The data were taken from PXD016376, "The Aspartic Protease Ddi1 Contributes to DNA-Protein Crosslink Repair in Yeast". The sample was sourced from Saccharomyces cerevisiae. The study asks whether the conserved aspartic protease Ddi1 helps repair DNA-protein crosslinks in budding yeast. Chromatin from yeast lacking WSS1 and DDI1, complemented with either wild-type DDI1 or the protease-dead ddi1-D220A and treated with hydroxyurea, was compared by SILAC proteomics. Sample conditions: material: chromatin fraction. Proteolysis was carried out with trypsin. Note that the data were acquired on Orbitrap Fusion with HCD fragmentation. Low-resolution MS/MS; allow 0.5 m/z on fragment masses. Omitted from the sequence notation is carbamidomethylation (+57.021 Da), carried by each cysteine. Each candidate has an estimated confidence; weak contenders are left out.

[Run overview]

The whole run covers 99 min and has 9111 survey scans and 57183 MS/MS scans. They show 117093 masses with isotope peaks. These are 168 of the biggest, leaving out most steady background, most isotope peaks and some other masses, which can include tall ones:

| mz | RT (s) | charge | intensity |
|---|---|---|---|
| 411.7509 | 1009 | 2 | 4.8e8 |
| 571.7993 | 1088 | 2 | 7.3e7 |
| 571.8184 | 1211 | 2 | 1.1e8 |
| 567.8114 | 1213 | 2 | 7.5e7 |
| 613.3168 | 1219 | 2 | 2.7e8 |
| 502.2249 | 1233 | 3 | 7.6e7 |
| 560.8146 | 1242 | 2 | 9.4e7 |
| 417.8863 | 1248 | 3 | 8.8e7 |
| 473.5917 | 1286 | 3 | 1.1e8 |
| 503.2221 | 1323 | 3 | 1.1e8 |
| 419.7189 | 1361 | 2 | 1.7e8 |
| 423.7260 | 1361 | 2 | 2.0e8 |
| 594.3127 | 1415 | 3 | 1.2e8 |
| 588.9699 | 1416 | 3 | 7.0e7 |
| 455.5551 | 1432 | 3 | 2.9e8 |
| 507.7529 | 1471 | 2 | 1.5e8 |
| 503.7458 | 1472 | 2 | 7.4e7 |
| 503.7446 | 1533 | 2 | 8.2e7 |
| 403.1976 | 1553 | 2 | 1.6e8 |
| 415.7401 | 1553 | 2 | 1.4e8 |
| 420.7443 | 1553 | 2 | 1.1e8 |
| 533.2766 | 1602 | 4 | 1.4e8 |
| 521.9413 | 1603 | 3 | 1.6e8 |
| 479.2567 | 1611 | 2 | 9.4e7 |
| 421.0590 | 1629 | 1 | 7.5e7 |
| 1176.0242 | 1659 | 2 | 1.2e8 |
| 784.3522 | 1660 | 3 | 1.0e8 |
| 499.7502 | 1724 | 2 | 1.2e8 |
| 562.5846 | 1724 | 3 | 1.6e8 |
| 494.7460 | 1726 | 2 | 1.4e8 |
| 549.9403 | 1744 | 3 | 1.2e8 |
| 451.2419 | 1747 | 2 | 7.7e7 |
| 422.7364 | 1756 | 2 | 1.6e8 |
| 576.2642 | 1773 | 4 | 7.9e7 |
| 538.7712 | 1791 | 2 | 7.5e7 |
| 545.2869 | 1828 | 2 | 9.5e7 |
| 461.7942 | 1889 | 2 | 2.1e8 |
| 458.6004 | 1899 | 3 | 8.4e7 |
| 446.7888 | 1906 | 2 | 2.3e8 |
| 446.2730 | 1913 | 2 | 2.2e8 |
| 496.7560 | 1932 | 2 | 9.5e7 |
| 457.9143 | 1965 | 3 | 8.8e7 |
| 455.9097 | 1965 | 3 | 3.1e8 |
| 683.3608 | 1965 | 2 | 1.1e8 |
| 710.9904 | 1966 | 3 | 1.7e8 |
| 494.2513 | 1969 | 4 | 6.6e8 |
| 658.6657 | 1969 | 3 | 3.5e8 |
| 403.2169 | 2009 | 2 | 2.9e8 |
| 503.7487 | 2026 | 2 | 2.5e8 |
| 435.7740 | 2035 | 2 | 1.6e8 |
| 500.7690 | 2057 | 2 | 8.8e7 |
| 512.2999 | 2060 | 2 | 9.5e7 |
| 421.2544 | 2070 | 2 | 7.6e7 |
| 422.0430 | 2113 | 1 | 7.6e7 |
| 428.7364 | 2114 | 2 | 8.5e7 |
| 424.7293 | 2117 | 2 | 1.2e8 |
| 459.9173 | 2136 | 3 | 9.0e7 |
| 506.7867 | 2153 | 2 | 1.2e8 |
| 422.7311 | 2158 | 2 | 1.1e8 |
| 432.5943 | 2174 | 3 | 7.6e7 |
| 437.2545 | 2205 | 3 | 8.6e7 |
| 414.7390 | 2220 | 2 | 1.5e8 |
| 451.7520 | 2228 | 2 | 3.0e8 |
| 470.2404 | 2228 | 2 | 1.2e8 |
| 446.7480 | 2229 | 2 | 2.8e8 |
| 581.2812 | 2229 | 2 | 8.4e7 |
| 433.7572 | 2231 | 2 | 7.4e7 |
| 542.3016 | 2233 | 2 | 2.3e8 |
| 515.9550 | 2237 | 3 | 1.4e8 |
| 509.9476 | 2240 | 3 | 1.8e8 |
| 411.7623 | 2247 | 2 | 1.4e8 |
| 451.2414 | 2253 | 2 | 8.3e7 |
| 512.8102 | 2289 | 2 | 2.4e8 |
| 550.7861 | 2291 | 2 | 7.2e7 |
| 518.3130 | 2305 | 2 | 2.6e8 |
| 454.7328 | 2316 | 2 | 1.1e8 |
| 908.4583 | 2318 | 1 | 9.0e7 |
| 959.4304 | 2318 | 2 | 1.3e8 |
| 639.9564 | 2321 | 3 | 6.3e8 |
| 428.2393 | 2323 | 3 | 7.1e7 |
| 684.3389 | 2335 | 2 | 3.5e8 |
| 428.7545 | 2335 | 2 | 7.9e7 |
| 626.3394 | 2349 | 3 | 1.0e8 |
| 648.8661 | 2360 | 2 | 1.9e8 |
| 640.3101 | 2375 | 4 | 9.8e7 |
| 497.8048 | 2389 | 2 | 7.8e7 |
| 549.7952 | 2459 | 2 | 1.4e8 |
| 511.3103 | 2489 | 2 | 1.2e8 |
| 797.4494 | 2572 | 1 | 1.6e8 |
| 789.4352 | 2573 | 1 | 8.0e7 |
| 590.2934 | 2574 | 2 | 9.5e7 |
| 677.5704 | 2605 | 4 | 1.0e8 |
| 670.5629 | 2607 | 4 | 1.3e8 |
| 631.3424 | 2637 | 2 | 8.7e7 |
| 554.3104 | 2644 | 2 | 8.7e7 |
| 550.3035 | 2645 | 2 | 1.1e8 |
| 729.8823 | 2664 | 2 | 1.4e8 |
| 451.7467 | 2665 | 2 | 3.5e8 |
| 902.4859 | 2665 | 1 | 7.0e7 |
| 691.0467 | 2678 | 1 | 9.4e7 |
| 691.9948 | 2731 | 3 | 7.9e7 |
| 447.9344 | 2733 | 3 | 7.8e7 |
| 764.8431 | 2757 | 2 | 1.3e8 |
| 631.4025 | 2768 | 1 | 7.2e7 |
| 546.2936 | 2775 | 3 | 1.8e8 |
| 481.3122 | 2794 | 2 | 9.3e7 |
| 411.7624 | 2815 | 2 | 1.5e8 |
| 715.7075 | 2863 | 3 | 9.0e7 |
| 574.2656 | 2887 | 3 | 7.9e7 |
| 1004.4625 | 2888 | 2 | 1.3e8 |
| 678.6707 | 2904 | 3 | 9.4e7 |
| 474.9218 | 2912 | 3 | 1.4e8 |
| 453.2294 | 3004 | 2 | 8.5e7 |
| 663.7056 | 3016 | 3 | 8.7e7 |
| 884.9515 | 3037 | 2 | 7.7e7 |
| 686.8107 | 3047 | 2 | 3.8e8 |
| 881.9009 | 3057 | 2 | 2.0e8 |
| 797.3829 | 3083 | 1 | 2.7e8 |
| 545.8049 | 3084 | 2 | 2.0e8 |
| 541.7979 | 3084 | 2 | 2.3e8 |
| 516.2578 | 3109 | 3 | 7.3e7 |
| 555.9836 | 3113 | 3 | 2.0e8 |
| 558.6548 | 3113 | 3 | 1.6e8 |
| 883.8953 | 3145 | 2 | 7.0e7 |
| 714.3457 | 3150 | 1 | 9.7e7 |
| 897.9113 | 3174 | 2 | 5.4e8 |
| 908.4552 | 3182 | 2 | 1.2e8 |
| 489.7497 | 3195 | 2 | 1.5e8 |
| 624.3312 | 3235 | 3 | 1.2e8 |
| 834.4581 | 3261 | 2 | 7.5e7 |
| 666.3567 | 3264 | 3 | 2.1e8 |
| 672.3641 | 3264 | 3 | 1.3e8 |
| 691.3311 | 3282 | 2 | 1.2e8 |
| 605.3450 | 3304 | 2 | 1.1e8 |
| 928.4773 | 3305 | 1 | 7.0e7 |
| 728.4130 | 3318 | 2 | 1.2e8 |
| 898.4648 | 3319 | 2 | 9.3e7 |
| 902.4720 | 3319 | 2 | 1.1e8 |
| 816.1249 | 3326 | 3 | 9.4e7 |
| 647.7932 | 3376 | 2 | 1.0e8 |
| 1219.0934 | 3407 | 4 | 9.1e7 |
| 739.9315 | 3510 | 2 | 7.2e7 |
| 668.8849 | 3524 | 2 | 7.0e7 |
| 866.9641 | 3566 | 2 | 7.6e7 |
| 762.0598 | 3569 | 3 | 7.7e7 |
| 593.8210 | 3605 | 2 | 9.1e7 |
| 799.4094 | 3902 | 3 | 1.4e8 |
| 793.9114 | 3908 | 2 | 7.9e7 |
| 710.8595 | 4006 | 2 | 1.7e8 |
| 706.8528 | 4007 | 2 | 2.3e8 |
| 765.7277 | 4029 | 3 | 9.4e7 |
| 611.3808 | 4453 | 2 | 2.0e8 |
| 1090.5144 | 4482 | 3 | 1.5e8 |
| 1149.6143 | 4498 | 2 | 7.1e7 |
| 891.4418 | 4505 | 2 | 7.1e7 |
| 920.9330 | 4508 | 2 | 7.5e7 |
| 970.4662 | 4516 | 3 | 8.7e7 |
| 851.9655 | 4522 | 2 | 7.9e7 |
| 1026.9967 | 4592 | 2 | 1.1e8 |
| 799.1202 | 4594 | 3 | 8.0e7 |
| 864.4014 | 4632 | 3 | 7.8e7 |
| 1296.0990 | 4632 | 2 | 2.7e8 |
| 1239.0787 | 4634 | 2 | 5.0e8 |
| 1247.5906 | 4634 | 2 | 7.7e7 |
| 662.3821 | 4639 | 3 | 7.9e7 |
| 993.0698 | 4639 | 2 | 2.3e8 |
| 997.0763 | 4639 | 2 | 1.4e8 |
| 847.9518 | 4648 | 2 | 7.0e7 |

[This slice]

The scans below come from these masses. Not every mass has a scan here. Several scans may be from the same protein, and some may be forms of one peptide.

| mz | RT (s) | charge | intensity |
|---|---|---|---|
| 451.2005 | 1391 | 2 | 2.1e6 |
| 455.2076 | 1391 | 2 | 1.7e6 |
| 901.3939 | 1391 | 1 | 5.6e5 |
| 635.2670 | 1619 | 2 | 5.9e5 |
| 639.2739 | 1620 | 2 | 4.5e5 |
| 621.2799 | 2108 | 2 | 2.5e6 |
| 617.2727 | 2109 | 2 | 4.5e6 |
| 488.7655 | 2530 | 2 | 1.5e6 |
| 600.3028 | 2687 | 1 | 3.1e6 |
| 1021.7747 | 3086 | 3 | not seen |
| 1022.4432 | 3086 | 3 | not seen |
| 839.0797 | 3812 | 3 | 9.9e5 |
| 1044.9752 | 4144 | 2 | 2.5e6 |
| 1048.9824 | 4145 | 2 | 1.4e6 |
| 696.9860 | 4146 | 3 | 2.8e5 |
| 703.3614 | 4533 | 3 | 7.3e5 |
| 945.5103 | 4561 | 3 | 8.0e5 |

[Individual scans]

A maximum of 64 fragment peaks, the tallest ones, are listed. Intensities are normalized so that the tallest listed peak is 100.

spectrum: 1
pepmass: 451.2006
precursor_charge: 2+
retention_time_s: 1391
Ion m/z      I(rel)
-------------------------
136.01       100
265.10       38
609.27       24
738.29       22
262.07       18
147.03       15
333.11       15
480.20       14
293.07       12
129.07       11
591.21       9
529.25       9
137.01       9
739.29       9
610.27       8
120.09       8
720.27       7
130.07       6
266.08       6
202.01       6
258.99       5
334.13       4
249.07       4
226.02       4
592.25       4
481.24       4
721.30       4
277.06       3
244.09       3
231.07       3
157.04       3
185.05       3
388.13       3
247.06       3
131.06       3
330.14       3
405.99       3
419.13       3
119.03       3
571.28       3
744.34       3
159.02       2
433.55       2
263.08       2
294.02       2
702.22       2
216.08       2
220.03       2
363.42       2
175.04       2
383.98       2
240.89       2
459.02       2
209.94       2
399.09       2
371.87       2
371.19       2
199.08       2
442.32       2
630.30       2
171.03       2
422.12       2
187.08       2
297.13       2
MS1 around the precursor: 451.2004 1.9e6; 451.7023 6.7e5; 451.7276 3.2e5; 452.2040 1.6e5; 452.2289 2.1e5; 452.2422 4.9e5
Fragment ions: 120.09 [Imm-F], 129.07 [y1-H2O], 147.03 [y1], 244.09 [y2-H2O], 262.07 [y2], 265.10 [a2], 293.07 [b2], 333.11 [y3], 480.20 [y4], 481.24 [y4 13C], 591.21 [y5-H2O], 609.27 [y5], 610.27 [y5 13C], 720.27 [y6-H2O], 738.29 [y6], 739.29 [y6 13C]
Call: YEEFADK
Conf.: confident, 99%
Runners-up: none found

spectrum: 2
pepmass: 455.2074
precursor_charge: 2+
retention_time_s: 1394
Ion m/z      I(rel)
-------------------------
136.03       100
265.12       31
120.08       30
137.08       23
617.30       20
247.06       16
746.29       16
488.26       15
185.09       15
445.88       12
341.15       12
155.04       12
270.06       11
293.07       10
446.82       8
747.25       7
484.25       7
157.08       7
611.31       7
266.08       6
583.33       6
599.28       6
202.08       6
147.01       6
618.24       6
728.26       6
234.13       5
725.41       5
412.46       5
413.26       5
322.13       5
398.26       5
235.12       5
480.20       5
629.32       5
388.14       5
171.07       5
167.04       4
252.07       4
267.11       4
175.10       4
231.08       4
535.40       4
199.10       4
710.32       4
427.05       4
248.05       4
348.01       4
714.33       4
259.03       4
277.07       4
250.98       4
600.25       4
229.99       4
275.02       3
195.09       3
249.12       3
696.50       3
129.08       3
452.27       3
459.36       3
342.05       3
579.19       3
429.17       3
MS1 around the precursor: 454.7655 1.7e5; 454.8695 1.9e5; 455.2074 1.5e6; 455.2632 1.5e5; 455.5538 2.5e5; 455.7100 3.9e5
Relative to scan 1, the neutral mass is about 8.01 Da heavier. Shared peaks include that scan's b2. Shifted by that mass: that scan's y1 to 155.04, y2 to 270.06, y3 to 341.15, y4 to 488.26, y5 to 617.30.
Fragment ions: 120.08 [Imm-F], 155.04 [y1], 252.07 [y2-H2O], 265.12 [a2], 270.06 [y2], 275.02 [b2-H2O], 293.07 [b2], 341.15 [y3], 488.26 [y4], 599.28 [y5-H2O], 617.30 [y5], 618.24 [y5 13C], 728.26 [y6-H2O], 746.29 [y6], 747.25 [y6 13C]
Call: YEEFADK(+8)
Conf.: confident, 99%
Runners-up: none found

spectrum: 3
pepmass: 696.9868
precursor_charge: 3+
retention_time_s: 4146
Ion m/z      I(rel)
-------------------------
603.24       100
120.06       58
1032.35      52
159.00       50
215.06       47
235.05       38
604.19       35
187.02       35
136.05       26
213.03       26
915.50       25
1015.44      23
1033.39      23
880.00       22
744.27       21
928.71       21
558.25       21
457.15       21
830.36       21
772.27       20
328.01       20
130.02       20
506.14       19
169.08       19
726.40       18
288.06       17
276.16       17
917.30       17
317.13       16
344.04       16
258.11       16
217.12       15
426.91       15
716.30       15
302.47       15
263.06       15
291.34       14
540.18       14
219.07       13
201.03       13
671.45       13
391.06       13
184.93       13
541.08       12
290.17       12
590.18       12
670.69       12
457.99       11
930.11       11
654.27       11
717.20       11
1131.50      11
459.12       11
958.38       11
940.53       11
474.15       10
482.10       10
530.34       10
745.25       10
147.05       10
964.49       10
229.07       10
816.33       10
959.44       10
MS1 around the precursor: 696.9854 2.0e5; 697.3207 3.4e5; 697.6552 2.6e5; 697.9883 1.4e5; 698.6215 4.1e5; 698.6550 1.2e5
Fragment ions: 130.02 [y1-NH3], 147.05 [y1], 159.00 [Imm-W], 187.02 [a2], 215.06 [b2], 258.11 [y2-H2O], 276.16 [y2], 391.06 [y3], 506.14 [y4], 540.18 [b5-H2O], 558.25 [b5], 603.24 [y5], 604.19 [y5 13C], 716.30 [y6], 744.27 [b13++ or a7], 772.27 [b7], 830.36 [y7], 917.30 [y8], 958.38 [b8], 1032.35 [y9], 1033.39 [y9 13C], 1131.50 [y10]
Call: VDPDMLTWVDSNLPDDEK
Conf.: confident, 99%
Runners-up: none found

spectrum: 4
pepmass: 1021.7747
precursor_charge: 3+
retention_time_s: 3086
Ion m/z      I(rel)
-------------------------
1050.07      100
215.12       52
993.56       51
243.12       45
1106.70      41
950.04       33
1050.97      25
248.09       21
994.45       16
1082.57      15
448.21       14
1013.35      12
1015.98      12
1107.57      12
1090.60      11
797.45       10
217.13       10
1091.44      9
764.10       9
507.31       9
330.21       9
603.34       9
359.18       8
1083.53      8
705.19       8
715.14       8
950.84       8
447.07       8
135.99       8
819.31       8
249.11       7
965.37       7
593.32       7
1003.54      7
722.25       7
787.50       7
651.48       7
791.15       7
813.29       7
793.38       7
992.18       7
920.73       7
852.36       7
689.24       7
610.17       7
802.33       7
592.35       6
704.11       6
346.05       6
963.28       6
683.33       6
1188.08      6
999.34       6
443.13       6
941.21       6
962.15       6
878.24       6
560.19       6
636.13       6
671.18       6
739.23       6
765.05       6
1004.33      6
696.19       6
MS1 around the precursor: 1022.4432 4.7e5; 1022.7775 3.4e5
Fragment ions: 135.99 [Imm-Y], 215.12 [a2], 243.12 [b2], 248.09 [y2], 330.21 [b3], 359.18 [y3-H2O], 448.21 [y4], 560.19 [y5-NH3], 671.18 [b6-H2O], 764.10 [y13++], 793.38 [y7], 813.29 [y14++], 852.36 [b7], 950.04 [y17++], 965.37 [b8], 993.56 [y18++], 1015.98 [precursor-H2O+++], 1050.07 [y19++], 1106.70 [y20++], 1188.08 [y21++]
Call: IESEDDYILSGESVMDRDSESEEAETK
Conf.: probable, 90%
Runners-up: none found

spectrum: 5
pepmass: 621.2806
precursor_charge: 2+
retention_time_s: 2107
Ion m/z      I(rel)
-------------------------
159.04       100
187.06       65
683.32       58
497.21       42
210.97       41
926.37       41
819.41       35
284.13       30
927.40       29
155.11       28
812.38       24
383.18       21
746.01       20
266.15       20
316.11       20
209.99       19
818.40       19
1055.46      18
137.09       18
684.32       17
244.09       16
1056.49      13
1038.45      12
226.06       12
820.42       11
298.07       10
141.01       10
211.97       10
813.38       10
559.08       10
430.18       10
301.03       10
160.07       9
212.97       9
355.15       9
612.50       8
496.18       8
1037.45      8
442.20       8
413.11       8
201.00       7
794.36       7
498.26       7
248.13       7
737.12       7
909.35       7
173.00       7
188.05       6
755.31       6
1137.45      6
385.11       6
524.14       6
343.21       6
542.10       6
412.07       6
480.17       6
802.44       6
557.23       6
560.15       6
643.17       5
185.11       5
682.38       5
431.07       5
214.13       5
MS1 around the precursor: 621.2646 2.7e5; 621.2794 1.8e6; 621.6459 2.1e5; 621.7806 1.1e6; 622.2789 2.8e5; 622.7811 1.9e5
Fragment ions: 137.09 [y1-H2O], 155.11 [y1], 187.06 [b2], 266.15 [y2-H2O], 284.13 [y2], 298.07 [b3-H2O], 316.11 [b3], 383.18 [y3], 412.07 [b4-H2O], 413.11 [b4-NH3], 430.18 [b4], 480.17 [y4-NH3], 497.21 [y4], 498.26 [y4 13C], 542.10 [b5-NH3], 559.08 [b5], 612.50 [precursor-H2O++], 683.32 [y5], 684.32 [y5 13C], 794.36 [y6-H2O], 812.38 [y6], 813.38 [y6 13C], 909.35 [y7-NH3], 926.37 [y7], 927.40 [y7 13C], 1037.45 [y8-H2O], 1038.45 [y8-NH3], 1055.46 [y8], 1056.49 [y8 13C]
Call: DAENEWNVEK(+8)
Conf.: confident, 99%
Runners-up: none found

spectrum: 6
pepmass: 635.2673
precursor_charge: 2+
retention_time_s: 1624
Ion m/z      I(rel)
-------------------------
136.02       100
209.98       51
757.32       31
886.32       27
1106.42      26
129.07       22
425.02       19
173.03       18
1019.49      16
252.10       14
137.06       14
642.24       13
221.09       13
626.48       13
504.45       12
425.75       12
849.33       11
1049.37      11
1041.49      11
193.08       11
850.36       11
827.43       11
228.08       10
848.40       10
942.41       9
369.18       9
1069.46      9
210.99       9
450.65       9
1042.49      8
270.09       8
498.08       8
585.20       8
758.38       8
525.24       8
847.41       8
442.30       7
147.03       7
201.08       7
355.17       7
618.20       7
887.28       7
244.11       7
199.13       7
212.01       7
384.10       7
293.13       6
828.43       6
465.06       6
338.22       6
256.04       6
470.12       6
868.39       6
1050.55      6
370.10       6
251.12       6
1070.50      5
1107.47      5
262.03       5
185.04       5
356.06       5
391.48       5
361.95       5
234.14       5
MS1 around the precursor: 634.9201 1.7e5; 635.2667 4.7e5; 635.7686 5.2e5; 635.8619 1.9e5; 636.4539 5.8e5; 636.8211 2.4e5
Fragment ions: 129.07 [y1-H2O], 147.03 [y1], 193.08 [a2], 221.09 [b2], 293.13 [y2-NH3], 384.10 [b3], 498.08 [y4], 525.24 [y9++], 626.48 [precursor-H2O++], 642.24 [y6], 757.32 [y7], 758.38 [y7 13C], 868.39 [y8-H2O], 886.32 [y8], 887.28 [y8 13C], 1049.37 [y9], 1050.55 [y9 13C], 1106.42 [y10], 1107.47 [y10 13C]
Call: YGYEDSGSTYK
Conf.: confident, 99%
Runners-up: none found

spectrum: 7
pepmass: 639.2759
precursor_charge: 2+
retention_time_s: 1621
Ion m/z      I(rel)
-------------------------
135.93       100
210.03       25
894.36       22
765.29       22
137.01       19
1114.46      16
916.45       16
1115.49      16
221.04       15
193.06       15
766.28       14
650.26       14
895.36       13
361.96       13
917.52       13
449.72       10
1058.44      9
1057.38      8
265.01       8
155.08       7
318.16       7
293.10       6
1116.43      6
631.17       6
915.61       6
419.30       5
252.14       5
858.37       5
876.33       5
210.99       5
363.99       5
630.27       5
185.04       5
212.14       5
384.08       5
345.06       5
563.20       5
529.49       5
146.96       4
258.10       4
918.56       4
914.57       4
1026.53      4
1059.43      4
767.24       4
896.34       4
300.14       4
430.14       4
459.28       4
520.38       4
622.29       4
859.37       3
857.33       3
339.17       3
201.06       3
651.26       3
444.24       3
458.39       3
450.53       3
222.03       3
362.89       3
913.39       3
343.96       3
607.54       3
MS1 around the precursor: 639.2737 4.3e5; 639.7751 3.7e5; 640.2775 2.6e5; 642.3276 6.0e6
Against scan 6, this peptide measures about 8.02 Da heavier. Recurring here: scan 6's b2 and b3. Moved by the same mass: scan 6's y1 to 155.08, y6 to 650.26, y7 to 765.29, y8 to 894.36, y9 to 1057.38.
Fragment ions: 155.08 [y1], 193.06 [a2], 221.04 [b2], 300.14 [y2-H2O], 318.16 [y2], 384.08 [b3], 419.30 [y3], 563.20 [y5], 630.27 [precursor-H2O++], 650.26 [y6], 651.26 [y6 13C], 765.29 [y7], 766.28 [y7 13C], 876.33 [y8-H2O], 894.36 [y8], 895.36 [y8 13C], 1057.38 [y9], 1114.46 [y10]
Call: YGYEDSGSTYK(+8)
Conf.: confident, 99%
Runners-up: none found

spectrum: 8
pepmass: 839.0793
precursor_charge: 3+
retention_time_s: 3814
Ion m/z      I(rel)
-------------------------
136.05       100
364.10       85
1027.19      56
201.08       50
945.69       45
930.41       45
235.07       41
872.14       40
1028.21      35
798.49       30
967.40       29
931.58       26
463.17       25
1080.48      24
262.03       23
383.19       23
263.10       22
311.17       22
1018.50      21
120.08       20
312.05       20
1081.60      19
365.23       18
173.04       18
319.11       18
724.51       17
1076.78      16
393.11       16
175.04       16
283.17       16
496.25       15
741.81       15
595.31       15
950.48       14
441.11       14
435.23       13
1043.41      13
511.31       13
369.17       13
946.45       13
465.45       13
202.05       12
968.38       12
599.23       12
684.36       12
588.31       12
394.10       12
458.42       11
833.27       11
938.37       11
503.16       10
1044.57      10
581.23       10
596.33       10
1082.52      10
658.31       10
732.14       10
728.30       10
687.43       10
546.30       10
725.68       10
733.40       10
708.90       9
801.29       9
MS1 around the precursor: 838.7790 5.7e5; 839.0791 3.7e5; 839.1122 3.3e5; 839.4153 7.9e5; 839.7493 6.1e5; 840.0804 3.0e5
Fragment ions: 120.08 [Imm-F], 136.05 [Imm-Y], 173.04 [a2], 175.04 [y1], 201.08 [b2], 364.10 [b3], 365.23 [b3 13C], 383.19 [y3], 435.23 [a4], 463.17 [b4], 496.25 [y4], 595.31 [y5], 684.36 [y12++], 724.51 [y6], 725.68 [y6 13C], 741.81 [y13++], 798.49 [y14++], 833.27 [precursor-H2O+++], 872.14 [y15++], 945.69 [y16++], 967.40 [y8], 968.38 [y8 13C], 1027.19 [y17++], 1076.78 [y18++], 1080.48 [y9], 1081.60 [y9 13C]
Call: AEYVYFFNNTSVIQDEVLAHR
Conf.: confident, 99%
Runners-up: none found

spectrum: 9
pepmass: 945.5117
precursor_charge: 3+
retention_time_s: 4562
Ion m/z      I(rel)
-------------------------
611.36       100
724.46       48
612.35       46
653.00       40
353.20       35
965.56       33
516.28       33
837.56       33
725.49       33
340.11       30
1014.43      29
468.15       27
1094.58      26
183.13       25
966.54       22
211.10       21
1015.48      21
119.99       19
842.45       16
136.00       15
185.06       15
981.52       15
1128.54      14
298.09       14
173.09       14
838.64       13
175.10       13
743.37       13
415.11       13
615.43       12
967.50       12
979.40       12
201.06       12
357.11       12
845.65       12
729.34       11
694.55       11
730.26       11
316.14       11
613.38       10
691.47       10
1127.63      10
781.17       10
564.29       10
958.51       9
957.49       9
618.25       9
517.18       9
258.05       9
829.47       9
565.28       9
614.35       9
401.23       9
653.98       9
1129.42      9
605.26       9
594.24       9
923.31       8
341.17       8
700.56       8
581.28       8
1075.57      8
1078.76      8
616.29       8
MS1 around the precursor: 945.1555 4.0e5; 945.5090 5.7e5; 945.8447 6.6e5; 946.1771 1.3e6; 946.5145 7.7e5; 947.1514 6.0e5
Fragment ions: 136.00 [Imm-Y], 175.10 [y1], 201.06 [y3++], 298.09 [b3-H2O], 316.14 [b3], 401.23 [y3], 415.11 [b4], 611.36 [y5], 612.35 [y5 13C], 653.00 [y11++], 691.47 [b13-H2O++], 700.56 [b13++], 724.46 [y6], 837.56 [y7], 838.64 [y7 13C], 965.56 [y8], 966.54 [y8 13C], 979.40 [b9], 1094.58 [y9]
Call: DSLVSNPHEIYGSMPLEQLIPIILR
Conf.: confident, 99%
Runners-up: none found

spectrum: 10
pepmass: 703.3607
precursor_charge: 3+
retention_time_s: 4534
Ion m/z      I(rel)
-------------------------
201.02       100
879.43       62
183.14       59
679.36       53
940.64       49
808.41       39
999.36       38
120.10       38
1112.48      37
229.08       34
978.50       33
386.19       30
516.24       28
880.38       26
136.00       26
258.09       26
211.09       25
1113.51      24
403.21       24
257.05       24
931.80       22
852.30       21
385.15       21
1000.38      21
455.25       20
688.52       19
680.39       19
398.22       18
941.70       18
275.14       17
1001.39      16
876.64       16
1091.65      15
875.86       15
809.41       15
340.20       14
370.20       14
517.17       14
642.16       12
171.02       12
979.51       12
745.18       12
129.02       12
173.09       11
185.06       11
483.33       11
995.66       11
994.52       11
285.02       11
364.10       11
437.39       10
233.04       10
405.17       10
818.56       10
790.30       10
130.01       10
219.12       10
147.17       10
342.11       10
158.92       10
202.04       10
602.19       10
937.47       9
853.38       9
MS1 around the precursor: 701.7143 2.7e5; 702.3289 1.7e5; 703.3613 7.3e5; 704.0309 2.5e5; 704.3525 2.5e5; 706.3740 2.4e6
Fragment ions: 120.10 [Imm-F], 136.00 [Imm-Y], 147.17 [y1], 201.02 [a2], 211.09 [b2-H2O], 229.08 [b2], 258.09 [y2-NH3], 275.14 [y2], 340.20 [y5++ or b3-H2O], 386.19 [y3-NH3], 403.21 [y3], 455.25 [b4-H2O], 516.24 [y4], 602.19 [b5-H2O], 679.36 [y5], 680.39 [y5 13C], 688.52 [y11++], 745.18 [y12++], 808.41 [y6], 809.41 [y6 13C], 818.56 [y13++], 875.86 [y14++], 879.43 [y7], 880.38 [y7 13C], 940.64 [y15++], 978.50 [y8], 979.51 [y8 13C], 1091.65 [y9], 1112.48 [b9-H2O], 1113.51 [b9-H2O 13C]
Call: EVEDFLHFIVAEYIQQK
Conf.: confident, 99%
Runners-up: none found

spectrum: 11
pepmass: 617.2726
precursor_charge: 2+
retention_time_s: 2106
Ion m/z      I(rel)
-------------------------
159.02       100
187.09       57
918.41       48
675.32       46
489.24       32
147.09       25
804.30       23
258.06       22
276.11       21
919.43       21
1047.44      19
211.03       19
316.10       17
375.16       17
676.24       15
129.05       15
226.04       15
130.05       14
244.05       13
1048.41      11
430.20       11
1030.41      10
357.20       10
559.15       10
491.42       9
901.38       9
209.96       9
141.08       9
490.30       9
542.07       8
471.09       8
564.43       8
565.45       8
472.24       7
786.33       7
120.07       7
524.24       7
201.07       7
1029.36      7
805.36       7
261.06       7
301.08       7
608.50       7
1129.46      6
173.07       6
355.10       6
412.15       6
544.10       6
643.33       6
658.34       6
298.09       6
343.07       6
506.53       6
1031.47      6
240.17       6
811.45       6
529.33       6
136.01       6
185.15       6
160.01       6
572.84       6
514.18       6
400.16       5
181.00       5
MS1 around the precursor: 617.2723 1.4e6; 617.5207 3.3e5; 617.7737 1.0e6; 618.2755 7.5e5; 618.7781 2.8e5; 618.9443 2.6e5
Against scan 5, this peptide measures about 8.02 Da lighter. Recurring here: scan 5's b2, b3, b4 and b5. Moved by the same mass: that scan's y1 to 147.09, y2 to 276.11, y3 to 375.16, y4 to 489.24, y5 to 675.32.
Fragment ions: 129.05 [y1-H2O], 147.09 [y1], 187.09 [b2], 258.06 [y2-H2O], 276.11 [y2], 298.09 [b3-H2O], 316.10 [b3], 357.20 [y3-H2O], 375.16 [y3], 412.15 [b4-H2O], 430.20 [b4], 489.24 [y4], 490.30 [y4 13C], 524.24 [y8++], 542.07 [b5-NH3], 559.15 [b5], 658.34 [y5-NH3], 675.32 [y5], 676.24 [y5 13C], 786.33 [y6-H2O], 804.30 [y6], 805.36 [y6 13C], 901.38 [y7-NH3], 918.41 [y7], 919.43 [y7 13C], 1029.36 [y8-H2O], 1030.41 [y8-NH3], 1031.47 [y8-NH3 13C], 1047.44 [y8], 1048.41 [y8 13C]
Call: DAENEWNVEK
Conf.: confident, 99%
Runners-up: none found

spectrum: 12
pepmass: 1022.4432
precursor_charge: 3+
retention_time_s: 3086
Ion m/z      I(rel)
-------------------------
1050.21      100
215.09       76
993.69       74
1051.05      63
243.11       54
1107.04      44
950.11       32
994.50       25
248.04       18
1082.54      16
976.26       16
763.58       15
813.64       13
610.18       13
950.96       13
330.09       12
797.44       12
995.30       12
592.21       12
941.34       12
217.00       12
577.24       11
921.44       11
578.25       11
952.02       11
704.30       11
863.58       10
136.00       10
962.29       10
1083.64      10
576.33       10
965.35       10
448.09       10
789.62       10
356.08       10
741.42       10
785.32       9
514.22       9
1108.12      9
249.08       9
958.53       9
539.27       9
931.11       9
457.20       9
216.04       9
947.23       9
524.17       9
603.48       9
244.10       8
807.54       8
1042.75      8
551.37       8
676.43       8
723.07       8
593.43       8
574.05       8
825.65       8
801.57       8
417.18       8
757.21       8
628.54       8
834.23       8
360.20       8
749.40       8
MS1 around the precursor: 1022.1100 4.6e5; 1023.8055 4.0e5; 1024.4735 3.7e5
Fragment ions: 136.00 [Imm-Y], 215.09 [a2], 243.11 [b2], 248.04 [y2], 330.09 [b3], 360.20 [y3-NH3], 448.09 [y4], 574.05 [b5], 577.24 [y5], 813.64 [y14++], 834.23 [b7-H2O], 921.44 [y16++], 950.11 [y17++], 965.35 [b8], 993.69 [y18++], 1050.21 [y19++]
Call: IESEDDYILSGESVMDRDSESEEAETK via the M+2 peak
Conf.: probable, 90%
Runners-up: none found

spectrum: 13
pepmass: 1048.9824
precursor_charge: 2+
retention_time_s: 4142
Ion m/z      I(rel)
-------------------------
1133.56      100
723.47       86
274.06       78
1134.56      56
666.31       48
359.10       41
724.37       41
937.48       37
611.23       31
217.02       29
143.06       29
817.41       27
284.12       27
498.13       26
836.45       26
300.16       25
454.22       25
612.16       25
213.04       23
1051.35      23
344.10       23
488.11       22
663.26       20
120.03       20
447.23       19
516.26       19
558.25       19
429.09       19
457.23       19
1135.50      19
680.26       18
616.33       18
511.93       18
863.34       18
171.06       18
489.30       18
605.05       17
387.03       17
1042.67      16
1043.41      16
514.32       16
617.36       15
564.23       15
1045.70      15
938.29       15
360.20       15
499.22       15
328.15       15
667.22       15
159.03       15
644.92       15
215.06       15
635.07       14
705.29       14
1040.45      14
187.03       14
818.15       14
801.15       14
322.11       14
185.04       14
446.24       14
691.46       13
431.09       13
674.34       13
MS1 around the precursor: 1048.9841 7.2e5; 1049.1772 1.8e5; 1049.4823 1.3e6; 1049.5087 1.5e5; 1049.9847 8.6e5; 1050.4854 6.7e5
Compared with scan 3, this peptide measures about 8.01 Da heavier. The peaks in common include that scan's b2 and b5. Moved by the same mass: that scan's y4 to 514.32, y5 to 611.23, y9 to 1040.45.
Fragment ions: 159.03 [Imm-W], 187.03 [a2], 215.06 [b2], 284.12 [y2 or a3], 514.32 [y4], 558.25 [b5], 611.23 [y5], 663.26 [y11++], 1040.45 [y9]
Call: VDPDMLTWVDSNLPDDEK(+8)
Conf.: likely, 65%
Runners-up: something else, unlikely, 35%

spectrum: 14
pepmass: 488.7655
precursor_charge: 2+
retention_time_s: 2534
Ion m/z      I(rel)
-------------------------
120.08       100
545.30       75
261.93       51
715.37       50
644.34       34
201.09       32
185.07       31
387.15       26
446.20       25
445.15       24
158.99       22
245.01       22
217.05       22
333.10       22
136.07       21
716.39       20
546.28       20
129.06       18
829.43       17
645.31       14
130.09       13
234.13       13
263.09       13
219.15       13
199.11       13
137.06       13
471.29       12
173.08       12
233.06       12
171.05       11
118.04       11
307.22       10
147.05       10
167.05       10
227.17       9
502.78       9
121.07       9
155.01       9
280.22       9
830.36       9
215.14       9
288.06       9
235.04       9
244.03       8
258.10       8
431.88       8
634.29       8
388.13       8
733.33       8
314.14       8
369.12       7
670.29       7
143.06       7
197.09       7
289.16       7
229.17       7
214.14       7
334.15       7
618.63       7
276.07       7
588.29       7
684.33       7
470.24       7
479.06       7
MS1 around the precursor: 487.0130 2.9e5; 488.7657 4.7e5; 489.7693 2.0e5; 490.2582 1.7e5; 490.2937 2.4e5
Fragment ions: 167.05 [y1-H2O], 185.07 [y1], 234.13 [a2], 244.03 [b2-H2O], 245.01 [b2-NH3], 261.93 [b2], 314.14 [y2-H2O], 333.10 [b3], 446.20 [y3], 545.30 [y4], 546.28 [y4 13C], 644.34 [y5], 715.37 [y6], 716.39 [y6 13C], 829.43 [y7], 830.36 [y7 13C]
Call: FNAVVNFR(+10)
Conf.: confident, 99%
Runners-up: none found

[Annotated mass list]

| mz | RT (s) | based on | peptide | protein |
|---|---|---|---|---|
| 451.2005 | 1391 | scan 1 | YEEFADK | RPC40 |
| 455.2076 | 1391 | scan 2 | YEEFADK(+8) | RPC40 |
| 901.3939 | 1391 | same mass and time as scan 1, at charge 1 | YEEFADK | RPC40 |
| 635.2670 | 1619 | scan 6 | YGYEDSGSTYK | SRB4 |
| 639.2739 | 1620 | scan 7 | YGYEDSGSTYK(+8) | SRB4 |
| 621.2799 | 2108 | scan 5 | DAENEWNVEK(+8) | RPC40 |
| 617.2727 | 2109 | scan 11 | DAENEWNVEK | RPC40 |
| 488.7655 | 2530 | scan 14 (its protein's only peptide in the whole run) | FNAVVNFR(+10) | PTM1 (rests on one peptide) |
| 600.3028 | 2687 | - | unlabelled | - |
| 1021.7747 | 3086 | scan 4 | IESEDDYILSGESVMDRDSESEEAETK | SRB4 |
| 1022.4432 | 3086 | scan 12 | IESEDDYILSGESVMDRDSESEEAETK via the M+2 peak | SRB4 |
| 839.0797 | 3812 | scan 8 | AEYVYFFNNTSVIQDEVLAHR | RPC40 |
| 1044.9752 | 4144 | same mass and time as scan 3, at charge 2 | VDPDMLTWVDSNLPDDEK | RPC40 |
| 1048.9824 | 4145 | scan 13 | VDPDMLTWVDSNLPDDEK(+8) (uncertain) | RPC40, if the peptide is right |
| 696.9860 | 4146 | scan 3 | VDPDMLTWVDSNLPDDEK | RPC40 |
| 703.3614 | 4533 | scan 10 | EVEDFLHFIVAEYIQQK | SRB4 |
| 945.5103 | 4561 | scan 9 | DSLVSNPHEIYGSMPLEQLIPIILR | SRB4 |

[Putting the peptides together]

- Scans 1, 2, 3, 5, 8 and 11: 4 peptides of DNA-directed RNA polymerases I and III subunit RPAC1 (RPC40, P07703). These scans cover residues 26-35, 80-100, 108-125 and 282-288 of its 335 residues. Scan 13 may belong here too.
- Scans 4, 6, 7, 9, 10 and 12: 4 peptides of Mediator of RNA polymerase II transcription subunit 17 (SRB4, P32569). These scans cover residues 84-108, 339-349, 397-423 and 669-685 of its 687 residues.